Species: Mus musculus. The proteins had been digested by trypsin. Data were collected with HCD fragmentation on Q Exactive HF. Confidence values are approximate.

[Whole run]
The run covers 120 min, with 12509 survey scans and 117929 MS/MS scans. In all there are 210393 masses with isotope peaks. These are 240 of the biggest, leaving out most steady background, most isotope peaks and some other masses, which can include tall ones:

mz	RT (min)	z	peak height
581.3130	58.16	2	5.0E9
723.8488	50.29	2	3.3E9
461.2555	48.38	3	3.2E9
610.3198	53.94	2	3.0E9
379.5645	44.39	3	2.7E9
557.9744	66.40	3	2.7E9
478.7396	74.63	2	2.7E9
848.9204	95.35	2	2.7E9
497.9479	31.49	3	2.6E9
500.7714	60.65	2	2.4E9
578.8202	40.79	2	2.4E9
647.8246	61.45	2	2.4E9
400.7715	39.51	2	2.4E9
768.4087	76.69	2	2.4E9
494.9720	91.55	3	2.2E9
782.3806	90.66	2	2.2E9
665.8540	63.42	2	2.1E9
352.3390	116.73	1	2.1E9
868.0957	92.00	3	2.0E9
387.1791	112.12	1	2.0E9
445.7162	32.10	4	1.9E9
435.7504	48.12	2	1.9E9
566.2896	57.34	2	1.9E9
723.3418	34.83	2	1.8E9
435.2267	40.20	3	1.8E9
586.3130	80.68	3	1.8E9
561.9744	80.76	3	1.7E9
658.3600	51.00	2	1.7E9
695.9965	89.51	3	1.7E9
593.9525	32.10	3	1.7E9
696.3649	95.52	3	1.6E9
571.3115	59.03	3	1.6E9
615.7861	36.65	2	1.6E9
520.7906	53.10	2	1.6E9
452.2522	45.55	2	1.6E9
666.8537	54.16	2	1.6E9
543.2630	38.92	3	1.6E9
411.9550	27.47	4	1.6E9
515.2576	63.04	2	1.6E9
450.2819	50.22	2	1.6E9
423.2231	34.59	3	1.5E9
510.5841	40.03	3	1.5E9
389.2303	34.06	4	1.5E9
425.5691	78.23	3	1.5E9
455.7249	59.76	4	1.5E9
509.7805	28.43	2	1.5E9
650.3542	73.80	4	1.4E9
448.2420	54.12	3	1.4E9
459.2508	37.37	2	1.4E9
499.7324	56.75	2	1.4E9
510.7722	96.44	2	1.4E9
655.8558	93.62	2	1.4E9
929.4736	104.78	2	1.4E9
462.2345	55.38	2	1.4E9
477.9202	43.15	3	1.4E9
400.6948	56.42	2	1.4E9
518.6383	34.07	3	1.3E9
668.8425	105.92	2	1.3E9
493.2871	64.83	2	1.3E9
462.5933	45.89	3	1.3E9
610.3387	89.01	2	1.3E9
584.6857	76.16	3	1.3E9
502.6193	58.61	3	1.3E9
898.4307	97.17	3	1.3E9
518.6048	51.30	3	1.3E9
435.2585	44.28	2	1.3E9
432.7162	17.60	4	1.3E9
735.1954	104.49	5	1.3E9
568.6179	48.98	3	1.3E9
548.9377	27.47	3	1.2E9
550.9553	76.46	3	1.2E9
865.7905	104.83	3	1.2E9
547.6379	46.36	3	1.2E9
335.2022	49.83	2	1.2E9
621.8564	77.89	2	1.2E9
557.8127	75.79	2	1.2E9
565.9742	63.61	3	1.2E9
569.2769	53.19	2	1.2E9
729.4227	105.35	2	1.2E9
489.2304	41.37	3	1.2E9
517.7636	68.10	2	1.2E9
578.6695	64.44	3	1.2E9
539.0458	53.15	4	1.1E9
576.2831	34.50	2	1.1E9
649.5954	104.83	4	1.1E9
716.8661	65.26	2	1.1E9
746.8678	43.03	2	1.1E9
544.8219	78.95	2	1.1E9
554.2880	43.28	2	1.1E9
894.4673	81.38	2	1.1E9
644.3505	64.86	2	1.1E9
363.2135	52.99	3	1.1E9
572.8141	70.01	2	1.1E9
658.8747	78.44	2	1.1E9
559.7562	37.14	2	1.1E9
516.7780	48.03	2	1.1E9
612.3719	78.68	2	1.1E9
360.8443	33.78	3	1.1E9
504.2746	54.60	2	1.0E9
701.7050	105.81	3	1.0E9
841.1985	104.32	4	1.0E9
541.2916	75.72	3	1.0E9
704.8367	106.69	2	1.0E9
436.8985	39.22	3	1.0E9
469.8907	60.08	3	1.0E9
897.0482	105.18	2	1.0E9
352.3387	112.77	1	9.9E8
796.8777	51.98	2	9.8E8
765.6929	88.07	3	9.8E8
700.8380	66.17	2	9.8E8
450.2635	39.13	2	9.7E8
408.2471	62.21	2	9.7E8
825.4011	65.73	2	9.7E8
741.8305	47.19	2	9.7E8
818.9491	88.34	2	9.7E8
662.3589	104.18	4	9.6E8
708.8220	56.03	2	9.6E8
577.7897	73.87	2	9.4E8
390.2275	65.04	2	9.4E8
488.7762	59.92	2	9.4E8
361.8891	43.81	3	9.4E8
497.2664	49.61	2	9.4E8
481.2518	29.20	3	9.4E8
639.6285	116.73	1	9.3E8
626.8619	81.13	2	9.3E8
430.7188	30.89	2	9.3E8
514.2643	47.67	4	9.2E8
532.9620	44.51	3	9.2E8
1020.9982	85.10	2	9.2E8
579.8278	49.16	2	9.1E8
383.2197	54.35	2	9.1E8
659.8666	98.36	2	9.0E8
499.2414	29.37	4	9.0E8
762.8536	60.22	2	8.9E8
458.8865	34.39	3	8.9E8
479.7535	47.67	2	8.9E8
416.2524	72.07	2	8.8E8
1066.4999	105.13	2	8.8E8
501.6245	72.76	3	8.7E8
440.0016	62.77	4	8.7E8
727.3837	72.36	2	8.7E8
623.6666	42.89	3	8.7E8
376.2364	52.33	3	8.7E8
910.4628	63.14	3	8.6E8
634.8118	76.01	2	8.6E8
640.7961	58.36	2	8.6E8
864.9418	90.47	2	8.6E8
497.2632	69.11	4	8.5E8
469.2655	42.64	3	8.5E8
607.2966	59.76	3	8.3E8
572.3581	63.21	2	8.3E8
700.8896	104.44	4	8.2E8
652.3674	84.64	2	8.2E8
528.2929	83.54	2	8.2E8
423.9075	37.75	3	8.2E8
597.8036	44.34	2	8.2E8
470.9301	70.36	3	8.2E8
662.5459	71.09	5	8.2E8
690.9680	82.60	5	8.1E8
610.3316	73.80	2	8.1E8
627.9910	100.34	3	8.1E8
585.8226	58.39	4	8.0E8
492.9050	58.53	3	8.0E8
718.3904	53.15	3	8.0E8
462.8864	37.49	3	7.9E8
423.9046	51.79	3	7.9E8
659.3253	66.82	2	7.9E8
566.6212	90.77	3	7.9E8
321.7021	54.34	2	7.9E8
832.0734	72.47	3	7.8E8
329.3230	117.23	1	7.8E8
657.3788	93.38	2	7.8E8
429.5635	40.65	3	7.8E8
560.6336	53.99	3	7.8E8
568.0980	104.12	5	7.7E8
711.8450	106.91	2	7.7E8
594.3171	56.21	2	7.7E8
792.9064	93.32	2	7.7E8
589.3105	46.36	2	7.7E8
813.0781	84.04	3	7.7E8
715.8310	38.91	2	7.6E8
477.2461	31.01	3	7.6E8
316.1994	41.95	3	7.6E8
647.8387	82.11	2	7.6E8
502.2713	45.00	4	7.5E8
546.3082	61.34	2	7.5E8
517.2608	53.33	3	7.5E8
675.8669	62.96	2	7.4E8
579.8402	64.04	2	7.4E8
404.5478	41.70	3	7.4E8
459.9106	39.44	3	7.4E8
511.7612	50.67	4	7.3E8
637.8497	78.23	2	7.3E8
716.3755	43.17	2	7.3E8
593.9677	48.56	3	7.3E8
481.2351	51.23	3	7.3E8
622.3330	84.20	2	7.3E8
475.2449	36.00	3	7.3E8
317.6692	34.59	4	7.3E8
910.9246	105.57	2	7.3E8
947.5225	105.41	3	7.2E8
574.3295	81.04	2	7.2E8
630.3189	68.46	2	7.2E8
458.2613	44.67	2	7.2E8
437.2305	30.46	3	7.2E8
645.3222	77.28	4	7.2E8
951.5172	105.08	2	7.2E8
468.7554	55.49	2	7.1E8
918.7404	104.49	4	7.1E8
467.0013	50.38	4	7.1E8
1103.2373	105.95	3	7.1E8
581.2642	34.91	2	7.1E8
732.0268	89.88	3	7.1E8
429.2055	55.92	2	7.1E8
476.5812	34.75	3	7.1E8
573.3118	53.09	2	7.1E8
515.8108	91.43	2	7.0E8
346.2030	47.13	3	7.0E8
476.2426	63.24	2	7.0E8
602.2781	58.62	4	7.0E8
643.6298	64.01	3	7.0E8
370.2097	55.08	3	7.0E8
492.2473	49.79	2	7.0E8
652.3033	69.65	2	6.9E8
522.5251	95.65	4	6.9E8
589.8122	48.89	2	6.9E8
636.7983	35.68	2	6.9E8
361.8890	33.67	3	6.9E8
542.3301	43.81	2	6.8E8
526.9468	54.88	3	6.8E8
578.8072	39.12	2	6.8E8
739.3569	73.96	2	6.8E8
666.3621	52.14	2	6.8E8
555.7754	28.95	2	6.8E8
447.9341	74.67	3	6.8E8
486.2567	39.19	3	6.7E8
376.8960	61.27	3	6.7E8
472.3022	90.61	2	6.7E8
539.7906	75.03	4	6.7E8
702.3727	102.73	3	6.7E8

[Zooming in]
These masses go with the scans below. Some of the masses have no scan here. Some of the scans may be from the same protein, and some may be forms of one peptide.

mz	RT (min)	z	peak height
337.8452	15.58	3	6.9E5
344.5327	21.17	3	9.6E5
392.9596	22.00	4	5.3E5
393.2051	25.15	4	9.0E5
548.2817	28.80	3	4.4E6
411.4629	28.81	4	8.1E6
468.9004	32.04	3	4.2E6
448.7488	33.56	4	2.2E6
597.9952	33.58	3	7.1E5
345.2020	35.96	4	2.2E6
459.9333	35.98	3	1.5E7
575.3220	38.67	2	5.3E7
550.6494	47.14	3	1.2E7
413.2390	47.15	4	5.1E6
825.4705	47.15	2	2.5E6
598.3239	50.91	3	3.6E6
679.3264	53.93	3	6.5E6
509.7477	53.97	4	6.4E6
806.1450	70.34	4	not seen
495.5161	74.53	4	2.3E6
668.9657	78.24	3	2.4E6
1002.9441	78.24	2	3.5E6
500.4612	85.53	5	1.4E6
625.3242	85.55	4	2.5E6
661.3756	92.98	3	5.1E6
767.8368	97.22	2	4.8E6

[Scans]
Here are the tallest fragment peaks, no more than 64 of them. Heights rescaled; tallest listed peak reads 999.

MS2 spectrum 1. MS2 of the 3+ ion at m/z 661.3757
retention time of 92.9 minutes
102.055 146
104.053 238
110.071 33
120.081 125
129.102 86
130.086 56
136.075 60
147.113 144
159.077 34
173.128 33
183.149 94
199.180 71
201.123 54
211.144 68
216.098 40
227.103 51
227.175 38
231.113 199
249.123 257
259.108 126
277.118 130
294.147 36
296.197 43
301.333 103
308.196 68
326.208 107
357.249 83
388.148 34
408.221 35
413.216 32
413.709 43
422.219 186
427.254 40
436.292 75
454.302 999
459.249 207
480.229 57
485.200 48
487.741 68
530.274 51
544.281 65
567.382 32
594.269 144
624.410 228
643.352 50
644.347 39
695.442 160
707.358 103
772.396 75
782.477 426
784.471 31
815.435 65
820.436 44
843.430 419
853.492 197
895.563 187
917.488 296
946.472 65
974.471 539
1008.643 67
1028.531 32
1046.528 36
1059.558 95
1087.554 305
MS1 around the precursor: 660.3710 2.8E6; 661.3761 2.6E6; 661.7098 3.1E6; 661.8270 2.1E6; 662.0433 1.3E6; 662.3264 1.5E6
Match: ELRASTNAMLISAGLPPLK
Estimated confidence: 0.99
Runners-up: none in contention
Protein: ATP-dependent RNA helicase DHX15 (Dhx15, O35286)
Assigned peaks: 102.06 (a1+); 104.05 (imm M); 129.10 (y1-H2O+); 130.09 (y1-NH3+); 147.11 (y1+); 159.08 (AS internal); 173.13 (IS-CO internal); 183.15 (LP-CO internal); 199.18 (LI-CO internal); 201.12 (IS internal); 211.14 (LP internal); 216.10 (TN internal); 227.18 (LI internal); 308.20 (LPP internal); 357.25 (y3+); 413.22 (b8-H2O++); 413.71 (b8-NH3++); 422.22 (b8++); 436.29 (y4-H2O+); 454.30 (y4+); 487.74 (b9++); 544.28 (b10++); 567.38 (y5+); 624.41 (y6+); 695.44 (y7+); 772.40 (b7+); 782.48 (y8+); 815.44 (a8+); 843.43 (b8+); 895.56 (y9+); 946.47 (a9+); 974.47 (b9+); 1008.64 (y10+); 1059.56 (a10+); 1087.55 (b10+)
Another precursor seems to contribute: EFEPLLNWM(ox)K (2+, m/z 661.83): 277.12 (b2+); 294.15 (y2+); 480.23 (y3+); 594.27 (y4+); 707.36 (y5+); 820.44 (y6+); 917.49 (y7+); 1046.53 (y8+)

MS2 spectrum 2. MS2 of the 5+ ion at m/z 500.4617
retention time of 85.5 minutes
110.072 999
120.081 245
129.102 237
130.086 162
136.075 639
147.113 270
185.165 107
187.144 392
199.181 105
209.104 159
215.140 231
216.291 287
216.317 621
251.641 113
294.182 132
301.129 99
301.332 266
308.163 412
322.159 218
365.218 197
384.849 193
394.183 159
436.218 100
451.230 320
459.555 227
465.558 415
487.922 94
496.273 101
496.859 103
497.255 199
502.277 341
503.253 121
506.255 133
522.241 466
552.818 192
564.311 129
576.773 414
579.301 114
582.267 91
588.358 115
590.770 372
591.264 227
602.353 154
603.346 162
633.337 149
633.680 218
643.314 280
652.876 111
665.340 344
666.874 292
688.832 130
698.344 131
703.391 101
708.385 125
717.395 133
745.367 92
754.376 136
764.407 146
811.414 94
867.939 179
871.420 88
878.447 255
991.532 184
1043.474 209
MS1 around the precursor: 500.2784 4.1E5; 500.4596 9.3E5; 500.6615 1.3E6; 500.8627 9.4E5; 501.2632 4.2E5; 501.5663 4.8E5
Match: MRFAHIDGDHLTLLNVYHAFK
Estimated confidence: 0.99
Runners-up: none in contention
Protein: ATP-dependent RNA helicase DHX15 (Dhx15, O35286)
Assigned peaks: 110.07 (imm H); 120.08 (imm F); 129.10 (y1-H2O+); 130.09 (y1-NH3+); 136.08 (imm Y); 147.11 (y1+); 187.14 (LT-CO internal); 209.10 (b3-H2O++); 215.14 (LT internal); 251.64 (y4++); 294.18 (y2+); 301.13 (YH internal); 322.16 (b5++); 365.22 (y3+); 394.18 (b10+++); 436.22 (b7++); 465.56 (b12+++); 496.27 (y8++); 496.86 (p-H2O^5); 502.28 (y4+); 503.25 (b13+++); 506.26 (b4+); 522.24 (b9++); 552.82 (y9++); 590.77 (b10++); 603.35 (y10++); 643.31 (b5+); 665.34 (y5+); 688.83 (b12-H2O++); 745.37 (b13-H2O++); 754.38 (b13++); 764.41 (y6+); 867.94 (b15++); 871.42 (b7+); 878.45 (y7+); 991.53 (y8+); 1043.47 (b9+)

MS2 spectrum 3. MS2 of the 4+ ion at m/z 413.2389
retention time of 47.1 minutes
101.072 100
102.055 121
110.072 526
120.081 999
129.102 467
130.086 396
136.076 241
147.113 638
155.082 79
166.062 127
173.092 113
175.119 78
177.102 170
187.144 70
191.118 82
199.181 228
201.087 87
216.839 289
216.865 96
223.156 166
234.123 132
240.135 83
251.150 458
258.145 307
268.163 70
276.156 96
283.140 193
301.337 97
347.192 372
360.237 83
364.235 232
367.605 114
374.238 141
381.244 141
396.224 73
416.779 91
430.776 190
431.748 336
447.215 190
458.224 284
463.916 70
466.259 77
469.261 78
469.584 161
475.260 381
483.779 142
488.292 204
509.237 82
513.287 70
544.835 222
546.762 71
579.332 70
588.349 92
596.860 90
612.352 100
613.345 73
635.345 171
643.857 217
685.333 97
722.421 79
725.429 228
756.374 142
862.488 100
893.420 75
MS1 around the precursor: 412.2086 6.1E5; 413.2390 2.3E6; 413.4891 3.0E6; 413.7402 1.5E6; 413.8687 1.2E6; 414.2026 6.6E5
Match: ILHLQRVIDSQAEK
Estimated confidence: 0.95
Runners-up: none in contention
Protein: TNF receptor-associated factor 3 (Traf3, Q60803)
Assigned peaks: 101.07 (imm Q); 102.06 (imm E); 110.07 (imm H); 129.10 (y1-H2O+); 130.09 (y1-NH3+); 147.11 (y1+); 199.18 (a2+); 258.15 (y2-H2O+); 276.16 (y2+); 347.19 (y3+); 364.24 (b3+); 381.24 (b6++); 430.78 (b7++); 458.22 (y4-NH3+); 544.84 (b9++); 588.35 (b10++); 635.35 (y11-NH3++); 643.86 (y11++)

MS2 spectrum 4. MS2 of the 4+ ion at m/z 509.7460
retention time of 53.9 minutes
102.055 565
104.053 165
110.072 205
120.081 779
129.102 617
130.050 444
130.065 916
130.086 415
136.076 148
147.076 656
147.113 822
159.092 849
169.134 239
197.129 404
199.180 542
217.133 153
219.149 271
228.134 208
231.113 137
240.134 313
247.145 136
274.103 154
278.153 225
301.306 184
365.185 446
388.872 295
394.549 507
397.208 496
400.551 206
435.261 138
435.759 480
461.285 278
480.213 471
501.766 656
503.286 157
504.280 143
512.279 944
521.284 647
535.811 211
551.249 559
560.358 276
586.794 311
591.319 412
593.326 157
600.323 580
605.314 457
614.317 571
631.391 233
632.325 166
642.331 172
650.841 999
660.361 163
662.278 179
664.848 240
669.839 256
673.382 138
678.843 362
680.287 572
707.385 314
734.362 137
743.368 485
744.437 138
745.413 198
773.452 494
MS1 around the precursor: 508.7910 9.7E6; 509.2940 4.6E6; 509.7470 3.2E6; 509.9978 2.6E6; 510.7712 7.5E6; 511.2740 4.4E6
Match: EIRPFRQNWEEADSMK
Estimated confidence: 0.99
Runners-up: none in contention
Protein: TNF receptor-associated factor 3 (Traf3, Q60803)
Assigned peaks: 102.06 (a1+); 104.05 (imm M); 120.08 (imm F); 129.10 (y1-H2O+); 130.09 (y1-NH3+); 147.11 (y1+); 159.09 (imm W); 240.13 (b4-NH3++); 274.10 (ADS internal); 278.15 (y2+); 365.19 (y3+); 480.21 (y4+); 512.28 (b8-H2O++); 521.28 (b8++); 551.25 (y5+); 605.31 (b9-H2O++); 614.32 (b9++); 662.28 (y6-H2O+); 669.84 (b10-H2O++); 678.84 (b10++); 680.29 (y6+); 734.36 (b11-H2O++); 743.37 (b11++)

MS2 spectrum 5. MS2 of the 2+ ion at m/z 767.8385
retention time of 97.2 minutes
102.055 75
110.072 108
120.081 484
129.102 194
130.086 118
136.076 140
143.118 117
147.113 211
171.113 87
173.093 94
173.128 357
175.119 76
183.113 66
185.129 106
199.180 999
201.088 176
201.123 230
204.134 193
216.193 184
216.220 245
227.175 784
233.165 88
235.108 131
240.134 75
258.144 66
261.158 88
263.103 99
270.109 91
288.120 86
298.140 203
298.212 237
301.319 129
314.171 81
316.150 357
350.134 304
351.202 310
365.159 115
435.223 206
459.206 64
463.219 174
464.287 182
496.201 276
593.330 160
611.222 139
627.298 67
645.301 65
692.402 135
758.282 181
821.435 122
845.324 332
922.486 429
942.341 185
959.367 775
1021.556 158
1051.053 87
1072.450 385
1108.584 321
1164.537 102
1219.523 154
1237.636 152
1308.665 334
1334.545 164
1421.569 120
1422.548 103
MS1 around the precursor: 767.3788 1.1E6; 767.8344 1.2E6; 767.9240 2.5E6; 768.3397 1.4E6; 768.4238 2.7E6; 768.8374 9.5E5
Match: ISDFLNSFDMSCR
Estimated confidence: 0.99
Runners-up: none in contention
Protein: Protein BRICK1 (Brk1, Q91VR8)
Assigned peaks: 120.08 (imm F); 173.13 (a2+); 175.12 (y1+); 183.11 (b2-H2O+); 201.12 (b2+); 298.14 (b3-H2O+); 316.15 (b3+); 350.13 (SDF internal); 365.16 (y3+); 435.22 (a4+); 463.22 (b4+); 496.20 (y4+); 611.22 (y5+); 758.28 (y6+); 845.32 (y7+); 942.34 (y8-NH3+); 959.37 (y8+); 1072.45 (y9+); 1219.52 (y10+); 1334.55 (y11+); 1421.57 (y12+)
Another precursor seems to contribute: LLAESVTEVEIFGK (2+, m/z 767.92): 147.11 (y1+); 204.13 (y2+); 227.18 (b2+); 298.21 (b3+); 351.20 (y3+); 464.29 (y4+); 593.33 (y5+); 821.44 (y7+); 922.49 (y8+); 1021.56 (y9+); 1108.58 (y10+); 1308.67 (y12+)

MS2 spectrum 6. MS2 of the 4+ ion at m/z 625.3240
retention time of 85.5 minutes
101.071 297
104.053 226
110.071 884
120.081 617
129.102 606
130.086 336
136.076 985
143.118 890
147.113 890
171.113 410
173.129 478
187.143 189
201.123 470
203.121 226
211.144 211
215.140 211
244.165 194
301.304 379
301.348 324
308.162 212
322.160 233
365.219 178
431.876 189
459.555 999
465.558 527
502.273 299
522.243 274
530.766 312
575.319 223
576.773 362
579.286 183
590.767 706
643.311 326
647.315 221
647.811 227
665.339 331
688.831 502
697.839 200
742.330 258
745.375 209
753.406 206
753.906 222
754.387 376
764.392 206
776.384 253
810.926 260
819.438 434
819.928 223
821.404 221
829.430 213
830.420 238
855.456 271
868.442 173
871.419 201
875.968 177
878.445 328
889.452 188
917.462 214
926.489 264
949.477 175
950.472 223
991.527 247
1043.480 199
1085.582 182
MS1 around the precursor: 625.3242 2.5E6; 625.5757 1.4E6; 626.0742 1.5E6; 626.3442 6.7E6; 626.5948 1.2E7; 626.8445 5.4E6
The same neutral mass as scan 2, in a different charge state and at about the same time. The peaks in common include scan 2's b12+++, b13++, y1+, y3+, y4+, y5+, y7+ and y8+.
Match: MRFAHIDGDHLTLLNVYHAFK
Estimated confidence: 0.99
Runners-up: none in contention
Protein: ATP-dependent RNA helicase DHX15 (Dhx15, O35286)
Assigned peaks: 104.05 (imm M); 110.07 (imm H); 120.08 (imm F); 129.10 (y1-H2O+); 130.09 (y1-NH3+); 136.08 (imm Y); 147.11 (y1+); 187.14 (LT-CO internal); 215.14 (LT internal); 322.16 (b5++); 365.22 (y3+); 431.88 (b11+++); 465.56 (b12+++); 502.27 (y4+); 522.24 (b9++); 590.77 (b10++); 643.31 (b5+); 647.32 (b11++); 647.81 (b11++ M+1); 665.34 (y5+); 688.83 (b12-H2O++); 697.84 (b12++); 745.38 (b13-H2O++); 754.39 (b13++); 810.93 (b14++); 871.42 (b7+); 878.45 (y7+); 917.46 (b16++); 991.53 (y8+); 1043.48 (b9+)

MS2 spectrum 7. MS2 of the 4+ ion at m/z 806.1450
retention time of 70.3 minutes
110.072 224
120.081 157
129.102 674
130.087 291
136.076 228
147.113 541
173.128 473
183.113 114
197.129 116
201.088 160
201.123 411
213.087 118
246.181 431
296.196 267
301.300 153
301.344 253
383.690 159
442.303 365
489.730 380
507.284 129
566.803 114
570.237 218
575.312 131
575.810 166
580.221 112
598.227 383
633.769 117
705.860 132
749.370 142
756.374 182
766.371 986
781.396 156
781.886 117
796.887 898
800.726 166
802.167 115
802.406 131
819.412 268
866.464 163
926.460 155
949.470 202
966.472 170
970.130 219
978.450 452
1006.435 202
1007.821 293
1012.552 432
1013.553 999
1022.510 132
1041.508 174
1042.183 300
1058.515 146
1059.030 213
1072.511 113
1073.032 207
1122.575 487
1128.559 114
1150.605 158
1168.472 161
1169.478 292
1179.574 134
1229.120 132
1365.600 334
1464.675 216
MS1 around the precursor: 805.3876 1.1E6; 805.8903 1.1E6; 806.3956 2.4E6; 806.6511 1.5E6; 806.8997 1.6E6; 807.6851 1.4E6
Match: VTLMLMDQGSSRRHLGDAFKPDPNSSSFK
Estimated confidence: 0.90
Runners-up: none in contention
Protein: TNF receptor-associated factor 3 (Traf3, Q60803)
Assigned peaks: 110.07 (imm H); 120.08 (imm F); 129.10 (y1-H2O+); 130.09 (y1-NH3+); 147.11 (y1+); 173.13 (a2+); 183.11 (b2-H2O+); 201.12 (b2+); 213.09 (PD internal); 296.20 (b3-H2O+); 383.69 (y7++); 489.73 (y9++); 766.37 (y7+); 796.89 (y15-NH3++); 819.41 (b22+++); 926.46 (y25+++); 949.47 (b17++); 970.13 (y26+++); 978.45 (y9+); 1007.82 (y27+++); 1041.51 (y28+++); 1058.52 (b19++); 1122.58 (b20++)

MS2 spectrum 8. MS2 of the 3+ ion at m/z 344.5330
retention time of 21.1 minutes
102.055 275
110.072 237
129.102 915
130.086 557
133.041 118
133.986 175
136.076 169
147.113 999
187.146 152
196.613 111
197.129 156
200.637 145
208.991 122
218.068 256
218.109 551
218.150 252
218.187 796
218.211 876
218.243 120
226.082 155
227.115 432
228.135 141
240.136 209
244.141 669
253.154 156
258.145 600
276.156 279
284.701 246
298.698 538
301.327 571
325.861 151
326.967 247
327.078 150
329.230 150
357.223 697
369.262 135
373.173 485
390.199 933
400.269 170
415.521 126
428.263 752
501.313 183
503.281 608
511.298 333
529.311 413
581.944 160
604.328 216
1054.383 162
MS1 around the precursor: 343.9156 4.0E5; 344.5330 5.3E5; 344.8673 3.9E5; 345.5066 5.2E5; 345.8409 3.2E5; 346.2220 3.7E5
Match: SRLATLNEK
Estimated confidence: 0.99
Runners-up: none in contention
Protein: Protein BRICK1 (Brk1, Q91VR8)
Assigned peaks: 102.06 (imm E); 129.10 (y1-H2O+); 130.09 (y1-NH3+); 147.11 (y1+); 227.12 (b2-NH3+); 228.14 (LN internal); 244.14 (b2+); 258.15 (y2-H2O+); 276.16 (y2+); 329.23 (a3+); 357.22 (b3+); 373.17 (y3-NH3+); 390.20 (y3+); 400.27 (a4+); 428.26 (b4+); 501.31 (a5+); 503.28 (y4+); 511.30 (b5-H2O+); 529.31 (b5+); 604.33 (y5+)

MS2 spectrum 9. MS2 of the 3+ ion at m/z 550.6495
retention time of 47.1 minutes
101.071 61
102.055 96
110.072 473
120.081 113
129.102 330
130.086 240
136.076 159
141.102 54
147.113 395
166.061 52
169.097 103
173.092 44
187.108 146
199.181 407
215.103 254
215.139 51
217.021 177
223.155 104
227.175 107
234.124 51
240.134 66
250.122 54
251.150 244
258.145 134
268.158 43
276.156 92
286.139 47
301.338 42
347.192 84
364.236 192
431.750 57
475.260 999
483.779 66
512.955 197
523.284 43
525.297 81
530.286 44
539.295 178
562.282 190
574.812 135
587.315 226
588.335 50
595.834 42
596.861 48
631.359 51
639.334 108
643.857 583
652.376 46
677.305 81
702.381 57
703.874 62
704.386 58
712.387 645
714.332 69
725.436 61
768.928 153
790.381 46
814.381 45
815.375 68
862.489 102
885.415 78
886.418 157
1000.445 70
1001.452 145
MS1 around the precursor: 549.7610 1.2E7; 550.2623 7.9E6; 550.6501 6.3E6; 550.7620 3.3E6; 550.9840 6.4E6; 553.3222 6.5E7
Same neutral mass as scan 3, in a different charge state and at about the same time. Recurring here: scan 3's b3+, y1+, y2+, y3+ and y11++.
Match: ILHLQRVIDSQAEK
Estimated confidence: 0.99
Runners-up: none in contention
Protein: TNF receptor-associated factor 3 (Traf3, Q60803)
Assigned peaks: 101.07 (imm Q); 102.06 (imm E); 110.07 (imm H); 129.10 (y1-H2O+); 130.09 (y1-NH3+); 147.11 (y1+); 199.18 (a2+); 223.16 (LH-CO internal); 227.18 (b2+); 251.15 (LH internal); 258.15 (y2-H2O+); 276.16 (y2+); 347.19 (y3+); 364.24 (b3+); 475.26 (y12+++); 512.96 (y13+++); 523.28 (y9++); 562.28 (y5+); 587.32 (y10++); 643.86 (y11++); 652.38 (b11++); 677.31 (y6+); 703.87 (y12-NH3++); 712.39 (y12++); 768.93 (y13++)

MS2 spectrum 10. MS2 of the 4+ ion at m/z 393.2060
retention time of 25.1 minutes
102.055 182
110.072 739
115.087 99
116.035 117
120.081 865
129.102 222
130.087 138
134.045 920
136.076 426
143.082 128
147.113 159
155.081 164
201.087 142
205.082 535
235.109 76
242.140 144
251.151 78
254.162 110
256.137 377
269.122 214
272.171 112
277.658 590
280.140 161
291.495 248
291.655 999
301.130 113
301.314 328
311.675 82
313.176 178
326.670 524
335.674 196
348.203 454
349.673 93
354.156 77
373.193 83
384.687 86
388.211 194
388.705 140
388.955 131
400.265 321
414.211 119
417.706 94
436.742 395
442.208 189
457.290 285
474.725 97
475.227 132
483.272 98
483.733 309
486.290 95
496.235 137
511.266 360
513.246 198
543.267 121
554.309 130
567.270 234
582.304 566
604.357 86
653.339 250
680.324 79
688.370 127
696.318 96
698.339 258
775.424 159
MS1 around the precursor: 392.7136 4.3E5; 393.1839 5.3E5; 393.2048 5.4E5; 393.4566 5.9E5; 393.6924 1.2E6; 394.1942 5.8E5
Match: QQ(deam)RFHPGNFGPRK
Estimated confidence: 0.50
Runners-up: Q(deam)QRFHPGNFGPRK 0.50
Protein: Small ribosomal subunit protein mS25 (Mrps25, Q9D125)
Assigned peaks (top candidate): 110.07 (imm H); 120.08 (imm F); 129.10 (y1-H2O+); 130.09 (y1-NH3+); 147.11 (y1+); 291.50 (y8+++); 349.67 (b5++); 388.21 (y7++); 388.71 (p-H2O++++); 388.96 (p-NH3++++); 400.27 (y3+); 414.21 (b3+); 417.71 (b7-H2O++); 436.74 (y8++); 457.29 (y4+); 474.73 (b8-H2O++); 483.73 (b8++); 543.27 (b4-H2O+); 604.36 (y5+); 680.32 (b5-H2O+); 698.34 (b5+); 775.42 (y7+)

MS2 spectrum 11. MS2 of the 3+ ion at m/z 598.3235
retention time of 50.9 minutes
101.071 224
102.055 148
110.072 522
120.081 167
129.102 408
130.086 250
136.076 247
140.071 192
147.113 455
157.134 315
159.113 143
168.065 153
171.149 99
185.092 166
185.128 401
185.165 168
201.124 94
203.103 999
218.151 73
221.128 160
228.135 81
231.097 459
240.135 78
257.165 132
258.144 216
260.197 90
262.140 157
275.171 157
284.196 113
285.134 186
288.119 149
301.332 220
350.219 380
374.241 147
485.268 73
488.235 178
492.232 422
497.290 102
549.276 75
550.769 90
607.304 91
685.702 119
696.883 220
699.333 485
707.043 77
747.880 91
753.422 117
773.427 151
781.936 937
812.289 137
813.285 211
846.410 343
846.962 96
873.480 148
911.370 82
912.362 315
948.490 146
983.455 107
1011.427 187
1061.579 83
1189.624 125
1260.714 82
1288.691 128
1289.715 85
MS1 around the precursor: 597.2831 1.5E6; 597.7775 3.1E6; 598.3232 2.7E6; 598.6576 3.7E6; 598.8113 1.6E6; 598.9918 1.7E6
Match: TEGLYRTVGSNIQVQK
Estimated confidence: 0.90
Runners-up: none in contention
Protein: Oligophrenin-1 (Ophn1, Q99J31)
Assigned peaks: 101.07 (imm Q); 102.06 (imm E); 129.10 (y1-H2O+); 130.09 (y1-NH3+); 136.08 (imm Y); 147.11 (y1+); 203.10 (a2+); 231.10 (b2+); 258.14 (y2-NH3+); 275.17 (y2+); 288.12 (b3+); 374.24 (y3+); 485.27 (y4-NH3+); 696.88 (y12++); 753.42 (y13++); 773.43 (y14-NH3++); 781.94 (y14++); 873.48 (y8+)

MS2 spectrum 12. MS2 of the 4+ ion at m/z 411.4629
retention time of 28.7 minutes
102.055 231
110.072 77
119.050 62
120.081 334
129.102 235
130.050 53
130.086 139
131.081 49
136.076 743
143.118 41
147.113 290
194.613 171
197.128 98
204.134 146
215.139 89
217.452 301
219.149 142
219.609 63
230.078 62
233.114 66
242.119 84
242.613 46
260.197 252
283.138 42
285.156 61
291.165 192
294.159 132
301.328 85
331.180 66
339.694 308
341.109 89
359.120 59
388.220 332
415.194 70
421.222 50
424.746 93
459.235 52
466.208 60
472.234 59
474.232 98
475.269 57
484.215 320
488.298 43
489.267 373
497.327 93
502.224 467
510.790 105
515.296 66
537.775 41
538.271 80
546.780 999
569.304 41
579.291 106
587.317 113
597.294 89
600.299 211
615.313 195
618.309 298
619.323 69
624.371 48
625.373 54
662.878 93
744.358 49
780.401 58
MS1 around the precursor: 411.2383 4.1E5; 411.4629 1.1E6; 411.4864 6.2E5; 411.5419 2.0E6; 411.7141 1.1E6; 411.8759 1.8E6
Match: RHRLDLGEDYPSGK
Estimated confidence: 0.99
Runners-up: none in contention
Protein: ATP-dependent RNA helicase DHX15 (Dhx15, O35286)
Assigned peaks: 102.06 (imm E); 110.07 (imm H); 129.10 (y1-H2O+); 130.09 (y1-NH3+); 136.08 (imm Y); 147.11 (y1+); 194.61 (y4++); 204.13 (y2+); 291.17 (y3+); 331.18 (b5-NH3++); 339.69 (b5++); 388.22 (y4+); 424.75 (b7++); 474.23 (y9-H2O++); 489.27 (b8++); 537.78 (b9-H2O++); 538.27 (b9-NH3++); 546.78 (b9++); 597.29 (y11++)
Another precursor seems to contribute: ERESLENDLK (3+, m/z 411.54): 260.20 (y2+); 415.19 (b3+); 502.22 (b4+); 615.31 (b5+); 618.31 (y5+)

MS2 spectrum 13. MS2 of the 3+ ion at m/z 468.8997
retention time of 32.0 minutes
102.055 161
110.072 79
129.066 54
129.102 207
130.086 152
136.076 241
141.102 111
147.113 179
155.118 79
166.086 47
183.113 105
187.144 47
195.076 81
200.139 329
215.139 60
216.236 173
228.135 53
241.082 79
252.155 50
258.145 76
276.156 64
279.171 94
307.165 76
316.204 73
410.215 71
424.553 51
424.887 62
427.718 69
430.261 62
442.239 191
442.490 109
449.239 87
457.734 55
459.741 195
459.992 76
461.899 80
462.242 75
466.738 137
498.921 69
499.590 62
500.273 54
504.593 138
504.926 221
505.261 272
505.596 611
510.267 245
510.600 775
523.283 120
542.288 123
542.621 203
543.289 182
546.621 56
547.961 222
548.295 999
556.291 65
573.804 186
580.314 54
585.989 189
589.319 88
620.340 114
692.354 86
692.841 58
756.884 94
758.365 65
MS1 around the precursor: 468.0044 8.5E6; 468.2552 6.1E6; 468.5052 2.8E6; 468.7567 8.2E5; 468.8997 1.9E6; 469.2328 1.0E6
Match: EETLREEELEK
Estimated confidence: 0.90
Runners-up: none in contention
Protein: Small ribosomal subunit protein mS25 (Mrps25, Q9D125)
Assigned peaks: 102.06 (a1+); 129.10 (y1-H2O+); 130.09 (y1-NH3+); 147.11 (y1+); 241.08 (b2-H2O+); 258.15 (y2-H2O+); 276.16 (y2+); 457.73 (y7-H2O++); 466.74 (y7++); 500.27 (y4-H2O+); 523.28 (y8++); 573.80 (y9++); 758.37 (b6+)

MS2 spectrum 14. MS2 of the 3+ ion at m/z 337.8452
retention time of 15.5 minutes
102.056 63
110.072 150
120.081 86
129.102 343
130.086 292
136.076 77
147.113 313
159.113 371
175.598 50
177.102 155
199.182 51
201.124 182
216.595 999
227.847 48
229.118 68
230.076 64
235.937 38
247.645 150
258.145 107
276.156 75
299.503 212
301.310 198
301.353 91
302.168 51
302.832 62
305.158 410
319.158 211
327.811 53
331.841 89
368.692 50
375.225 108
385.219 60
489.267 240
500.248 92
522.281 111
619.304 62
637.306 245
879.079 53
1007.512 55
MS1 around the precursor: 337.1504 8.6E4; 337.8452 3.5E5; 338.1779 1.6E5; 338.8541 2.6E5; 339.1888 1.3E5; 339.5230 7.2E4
Match: DLRDHVEK
Estimated confidence: 0.99
Runners-up: none in contention
Protein: TNF receptor-associated factor 3 (Traf3, Q60803)
Assigned peaks: 102.06 (imm E); 110.07 (imm H); 129.10 (y1-H2O+); 130.09 (y1-NH3+); 147.11 (y1+); 201.12 (a2+); 229.12 (b2+); 258.15 (y2-H2O+); 276.16 (y2+); 299.50 (y7+++); 319.16 (b5++); 331.84 (p-H2O+++); 368.69 (b6++); 375.23 (y3+); 385.22 (b3+); 500.25 (b4+); 522.28 (LRDH internal); 637.31 (b5+)

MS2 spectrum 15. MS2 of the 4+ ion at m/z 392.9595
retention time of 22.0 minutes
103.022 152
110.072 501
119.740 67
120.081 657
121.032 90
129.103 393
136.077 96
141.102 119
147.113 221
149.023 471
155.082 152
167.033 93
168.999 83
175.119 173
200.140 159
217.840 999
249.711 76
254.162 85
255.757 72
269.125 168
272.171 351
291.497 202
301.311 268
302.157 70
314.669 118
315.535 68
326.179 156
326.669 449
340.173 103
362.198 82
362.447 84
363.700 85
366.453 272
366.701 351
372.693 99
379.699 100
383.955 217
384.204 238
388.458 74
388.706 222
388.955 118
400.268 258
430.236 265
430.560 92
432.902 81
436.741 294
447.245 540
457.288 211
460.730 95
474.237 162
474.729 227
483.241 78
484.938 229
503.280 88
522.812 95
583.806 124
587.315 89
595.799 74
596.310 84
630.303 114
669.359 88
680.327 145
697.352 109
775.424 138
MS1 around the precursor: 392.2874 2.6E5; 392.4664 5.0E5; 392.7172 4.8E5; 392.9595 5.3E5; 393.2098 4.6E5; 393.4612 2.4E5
Match: QQRFHPGNFGPRK
Estimated confidence: 0.99
Runners-up: none in contention
Protein: Small ribosomal subunit protein mS25 (Mrps25, Q9D125)
Assigned peaks: 110.07 (imm H); 120.08 (imm F); 129.10 (y1-H2O+); 147.11 (y1+); 269.13 (PGN internal); 291.50 (y8+++); 340.17 (b5-H2O++); 379.70 (y7-NH3++); 388.46 (p-H2O++++); 388.71 (p-NH3++++); 388.96 (p-NH3++++ M+1); 400.27 (y3+); 436.74 (y8++); 457.29 (y4+); 474.24 (b8-H2O++); 474.73 (b8-NH3++); 483.24 (b8++); 669.36 (a5+); 680.33 (b5-NH3+); 697.35 (b5+); 775.42 (y7+)

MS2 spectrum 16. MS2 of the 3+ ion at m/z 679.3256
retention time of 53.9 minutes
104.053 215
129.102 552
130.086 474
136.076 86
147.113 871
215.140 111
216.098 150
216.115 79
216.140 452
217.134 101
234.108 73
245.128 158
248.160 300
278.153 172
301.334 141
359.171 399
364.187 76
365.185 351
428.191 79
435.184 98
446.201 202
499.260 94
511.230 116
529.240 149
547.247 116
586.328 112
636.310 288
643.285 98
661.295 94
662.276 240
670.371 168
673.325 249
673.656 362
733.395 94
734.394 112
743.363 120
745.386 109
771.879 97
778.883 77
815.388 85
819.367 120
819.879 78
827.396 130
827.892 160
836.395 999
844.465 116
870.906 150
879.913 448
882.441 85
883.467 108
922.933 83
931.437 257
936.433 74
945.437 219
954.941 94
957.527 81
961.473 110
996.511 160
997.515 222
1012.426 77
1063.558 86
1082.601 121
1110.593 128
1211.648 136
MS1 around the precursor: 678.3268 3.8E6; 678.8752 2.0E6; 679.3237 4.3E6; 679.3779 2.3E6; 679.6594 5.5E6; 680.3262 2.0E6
The same neutral mass as scan 4, at another charge and at about the same time. Shared peaks include that scan's b11++, y1+, y2+ and y3+.
Match: EIRPFRQNWEEADSMK
Estimated confidence: 0.90
Runners-up: none in contention
Protein: TNF receptor-associated factor 3 (Traf3, Q60803)
Assigned peaks: 104.05 (imm M); 129.10 (y1-H2O+); 130.09 (y1-NH3+); 147.11 (y1+); 215.14 (a2+); 217.13 (PF-CO internal); 245.13 (PF internal); 278.15 (y2+); 365.19 (y3+); 636.31 (y15+++); 662.28 (y6-H2O+); 673.33 (p-H2O+++); 673.66 (p-NH3+++); 743.36 (b11++); 778.88 (b12++); 819.37 (y13++); 827.40 (b13-H2O++); 827.89 (b13-H2O++ M+1); 836.40 (b13++); 870.91 (b14-H2O++); 879.91 (b14++); 936.43 (b15-H2O++); 945.44 (b15++)

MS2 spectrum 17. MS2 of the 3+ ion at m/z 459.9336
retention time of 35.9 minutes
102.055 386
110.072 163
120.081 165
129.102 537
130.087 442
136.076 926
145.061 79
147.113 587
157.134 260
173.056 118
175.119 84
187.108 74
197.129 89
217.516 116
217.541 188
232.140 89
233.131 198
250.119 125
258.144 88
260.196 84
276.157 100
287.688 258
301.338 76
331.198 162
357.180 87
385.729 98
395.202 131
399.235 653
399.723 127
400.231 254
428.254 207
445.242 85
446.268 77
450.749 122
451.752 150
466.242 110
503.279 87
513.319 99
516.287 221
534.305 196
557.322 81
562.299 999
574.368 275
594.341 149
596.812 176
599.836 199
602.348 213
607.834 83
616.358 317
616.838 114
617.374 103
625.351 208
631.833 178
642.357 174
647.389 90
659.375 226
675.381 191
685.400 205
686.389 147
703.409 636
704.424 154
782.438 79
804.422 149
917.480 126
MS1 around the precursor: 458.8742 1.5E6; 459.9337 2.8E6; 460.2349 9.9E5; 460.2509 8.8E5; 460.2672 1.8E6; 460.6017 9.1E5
Match: RIEYIEARVTK
Estimated confidence: 0.99
Runners-up: none in contention
Protein: Protein BRICK1 (Brk1, Q91VR8)
Assigned peaks: 102.06 (imm E); 129.10 (y1-H2O+); 130.09 (y1-NH3+); 136.08 (imm Y); 147.11 (y1+); 287.69 (y5++); 399.24 (b3+); 516.29 (b8++); 534.31 (a4+); 562.30 (b4+); 574.37 (y5+); 607.83 (b10-NH3++); 647.39 (a5+); 675.38 (b5+); 685.40 (y6-H2O+); 686.39 (y6-NH3+); 703.41 (y6+); 804.42 (b6+)

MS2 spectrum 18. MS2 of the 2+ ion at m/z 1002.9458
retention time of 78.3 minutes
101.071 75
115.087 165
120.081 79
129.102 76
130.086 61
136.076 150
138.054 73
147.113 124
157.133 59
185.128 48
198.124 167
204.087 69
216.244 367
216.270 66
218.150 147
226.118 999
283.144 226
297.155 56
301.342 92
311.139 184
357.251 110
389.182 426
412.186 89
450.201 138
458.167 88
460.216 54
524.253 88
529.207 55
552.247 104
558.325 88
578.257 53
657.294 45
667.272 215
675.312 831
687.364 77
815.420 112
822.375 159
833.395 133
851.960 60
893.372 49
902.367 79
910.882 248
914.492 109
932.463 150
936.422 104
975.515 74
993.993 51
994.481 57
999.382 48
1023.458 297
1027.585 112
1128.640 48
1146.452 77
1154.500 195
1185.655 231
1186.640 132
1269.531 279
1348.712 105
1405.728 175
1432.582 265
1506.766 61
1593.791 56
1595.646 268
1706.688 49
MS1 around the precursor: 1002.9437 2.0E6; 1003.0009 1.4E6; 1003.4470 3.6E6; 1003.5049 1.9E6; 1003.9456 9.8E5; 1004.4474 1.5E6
Match: IAPQYYDMSNFPQCEAK
Estimated confidence: 0.99
Runners-up: none in contention
Protein: ATP-dependent RNA helicase DHX15 (Dhx15, O35286)
Assigned peaks: 101.07 (imm Q); 120.08 (imm F); 129.10 (y1-H2O+); 130.09 (y1-NH3+); 136.08 (imm Y); 147.11 (y1+); 157.13 (a2+); 185.13 (b2+); 218.15 (y2+); 297.16 (APQ internal); 389.18 (PQY internal); 450.20 (y4+); 458.17 (PQCE internal); 460.22 (APQY internal); 529.21 (PQCEA internal); 552.25 (PQYY internal); 578.26 (y5+); 667.27 (PQYYD internal); 675.31 (y6+); 822.38 (y7+); 902.37 (y15-NH3++); 910.88 (y15++); 936.42 (y8+); 1023.46 (y9+); 1154.50 (y10+); 1269.53 (y11+); 1432.58 (y12+); 1595.65 (y13+); 1706.69 (y14-NH3+)

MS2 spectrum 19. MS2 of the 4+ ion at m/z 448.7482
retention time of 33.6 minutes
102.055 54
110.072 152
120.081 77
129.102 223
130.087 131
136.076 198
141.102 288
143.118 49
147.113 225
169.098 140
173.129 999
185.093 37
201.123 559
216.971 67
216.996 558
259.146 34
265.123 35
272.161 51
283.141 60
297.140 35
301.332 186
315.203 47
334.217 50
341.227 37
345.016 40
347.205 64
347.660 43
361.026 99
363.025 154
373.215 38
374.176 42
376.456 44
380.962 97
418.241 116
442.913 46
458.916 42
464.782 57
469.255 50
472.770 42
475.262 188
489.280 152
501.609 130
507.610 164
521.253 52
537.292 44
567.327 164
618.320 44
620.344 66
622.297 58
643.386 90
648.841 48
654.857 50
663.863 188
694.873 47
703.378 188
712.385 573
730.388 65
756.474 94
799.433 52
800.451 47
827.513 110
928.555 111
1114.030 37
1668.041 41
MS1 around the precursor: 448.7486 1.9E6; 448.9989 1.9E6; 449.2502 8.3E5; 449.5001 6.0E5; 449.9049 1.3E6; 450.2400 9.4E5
Match: SLAPPSSSHTAIARTPAK
Estimated confidence: 0.99
Runners-up: none in contention
Protein: Nuclear receptor corepressor 2 (Ncor2, Q9WU42)
Assigned peaks: 110.07 (imm H); 129.10 (y1-H2O+); 130.09 (y1-NH3+); 141.10 (AP-CO internal); 147.11 (y1+); 169.10 (AP internal); 173.13 (a2+); 185.09 (PS internal); 201.12 (b2+); 272.16 (b3+); 315.20 (y3+); 341.23 (IAR internal); 380.96 (y15++++); 442.91 (y13+++); 464.78 (y9++); 475.26 (y14+++); 507.61 (y15+++); 620.34 (y12++); 643.39 (y6+); 654.86 (y13-H2O++); 663.86 (y13++); 703.38 (y14-H2O++); 712.39 (y14++); 730.39 (b15-H2O++); 756.47 (y7+); 827.51 (y8+); 928.56 (y9+)

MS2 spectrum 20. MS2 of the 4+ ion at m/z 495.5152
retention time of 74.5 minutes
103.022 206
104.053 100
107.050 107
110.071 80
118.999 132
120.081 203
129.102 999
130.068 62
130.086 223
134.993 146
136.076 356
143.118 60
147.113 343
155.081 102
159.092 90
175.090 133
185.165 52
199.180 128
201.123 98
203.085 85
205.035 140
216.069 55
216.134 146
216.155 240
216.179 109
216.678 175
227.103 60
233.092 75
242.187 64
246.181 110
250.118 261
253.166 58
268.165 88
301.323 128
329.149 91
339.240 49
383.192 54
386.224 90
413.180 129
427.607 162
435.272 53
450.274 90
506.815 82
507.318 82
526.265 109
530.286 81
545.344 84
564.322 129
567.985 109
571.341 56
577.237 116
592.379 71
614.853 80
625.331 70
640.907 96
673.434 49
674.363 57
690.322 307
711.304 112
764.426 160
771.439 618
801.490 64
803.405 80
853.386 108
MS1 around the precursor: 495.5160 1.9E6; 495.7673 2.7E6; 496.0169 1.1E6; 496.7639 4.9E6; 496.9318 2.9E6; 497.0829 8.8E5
Match: NYIRTCTDIKPEWLVK
Estimated confidence: 0.99
Runners-up: none in contention
Protein: ATP-dependent RNA helicase DHX15 (Dhx15, O35286)
Assigned peaks: 129.10 (y1-H2O+); 130.09 (y1-NH3+); 136.08 (imm Y); 147.11 (y1+); 159.09 (imm W); 246.18 (y2+); 250.12 (a2+); 339.24 (IKP internal); 386.22 (y6++); 413.18 (PEW internal); 450.27 (y7++); 506.82 (y8++); 507.32 (y8++ M+1); 526.27 (PEWL internal); 530.29 (y13+++); 545.34 (y4+); 564.32 (y9++); 567.99 (y14+++); 614.85 (y10++); 625.33 (PEWLV internal); 771.44 (y6+)

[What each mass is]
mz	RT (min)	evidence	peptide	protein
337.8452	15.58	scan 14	DLRDHVEK	Traf3
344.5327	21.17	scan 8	SRLATLNEK	Brk1
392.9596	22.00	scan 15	QQRFHPGNFGPRK	Mrps25
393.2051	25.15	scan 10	QQ(deam)RFHPGNFGPRK (site uncertain)	Mrps25
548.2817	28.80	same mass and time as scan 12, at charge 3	RHRLDLGEDYPSGK	Dhx15
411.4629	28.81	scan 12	RHRLDLGEDYPSGK	Dhx15
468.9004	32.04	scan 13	EETLREEELEK	Mrps25
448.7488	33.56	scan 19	SLAPPSSSHTAIARTPAK	Ncor2
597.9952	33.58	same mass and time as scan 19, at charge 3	SLAPPSSSHTAIARTPAK	Ncor2
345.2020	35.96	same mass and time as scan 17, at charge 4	RIEYIEARVTK	Brk1
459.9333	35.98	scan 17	RIEYIEARVTK	Brk1
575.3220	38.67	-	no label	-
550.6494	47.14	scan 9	ILHLQRVIDSQAEK	Traf3
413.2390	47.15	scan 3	ILHLQRVIDSQAEK	Traf3
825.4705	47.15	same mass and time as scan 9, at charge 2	ILHLQRVIDSQAEK	Traf3
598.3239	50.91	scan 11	TEGLYRTVGSNIQVQK	Ophn1
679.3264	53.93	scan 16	EIRPFRQNWEEADSMK	Traf3
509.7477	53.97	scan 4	EIRPFRQNWEEADSMK	Traf3
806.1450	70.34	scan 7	VTLMLMDQGSSRRHLGDAFKPDPNSSSFK	Traf3
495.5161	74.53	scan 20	NYIRTCTDIKPEWLVK	Dhx15
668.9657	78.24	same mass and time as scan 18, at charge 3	IAPQYYDMSNFPQCEAK	Dhx15
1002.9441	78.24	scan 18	IAPQYYDMSNFPQCEAK	Dhx15
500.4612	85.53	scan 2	MRFAHIDGDHLTLLNVYHAFK	Dhx15
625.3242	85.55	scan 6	MRFAHIDGDHLTLLNVYHAFK	Dhx15
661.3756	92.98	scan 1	ELRASTNAMLISAGLPPLK	Dhx15
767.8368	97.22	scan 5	ISDFLNSFDMSCR	Brk1

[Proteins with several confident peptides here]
- Scans 1, 2, 6, 12, 18 and 20: 5 peptides of ATP-dependent RNA helicase DHX15 (Dhx15, O35286). These scans cover residues 4-17, 60-78, 615-635 and 745-777 of its 795 residues.
- Scans 3, 4, 7, 9, 14 and 16: 4 peptides of TNF receptor-associated factor 3 (Traf3, Q60803). These scans cover residues 160-167, 315-328, 335-350 and 493-521 of its 567 residues.
- Scans 5, 8 and 17: 3 peptides of Protein BRICK1 (Brk1, Q91VR8). These scans cover residues 32-53 and 60-70 of its 75 residues.
- Scans 10, 13 and 15: 2 peptides of Small ribosomal subunit protein mS25 (Mrps25, Q9D125). These scans cover residues 110-133 of its 171 residues.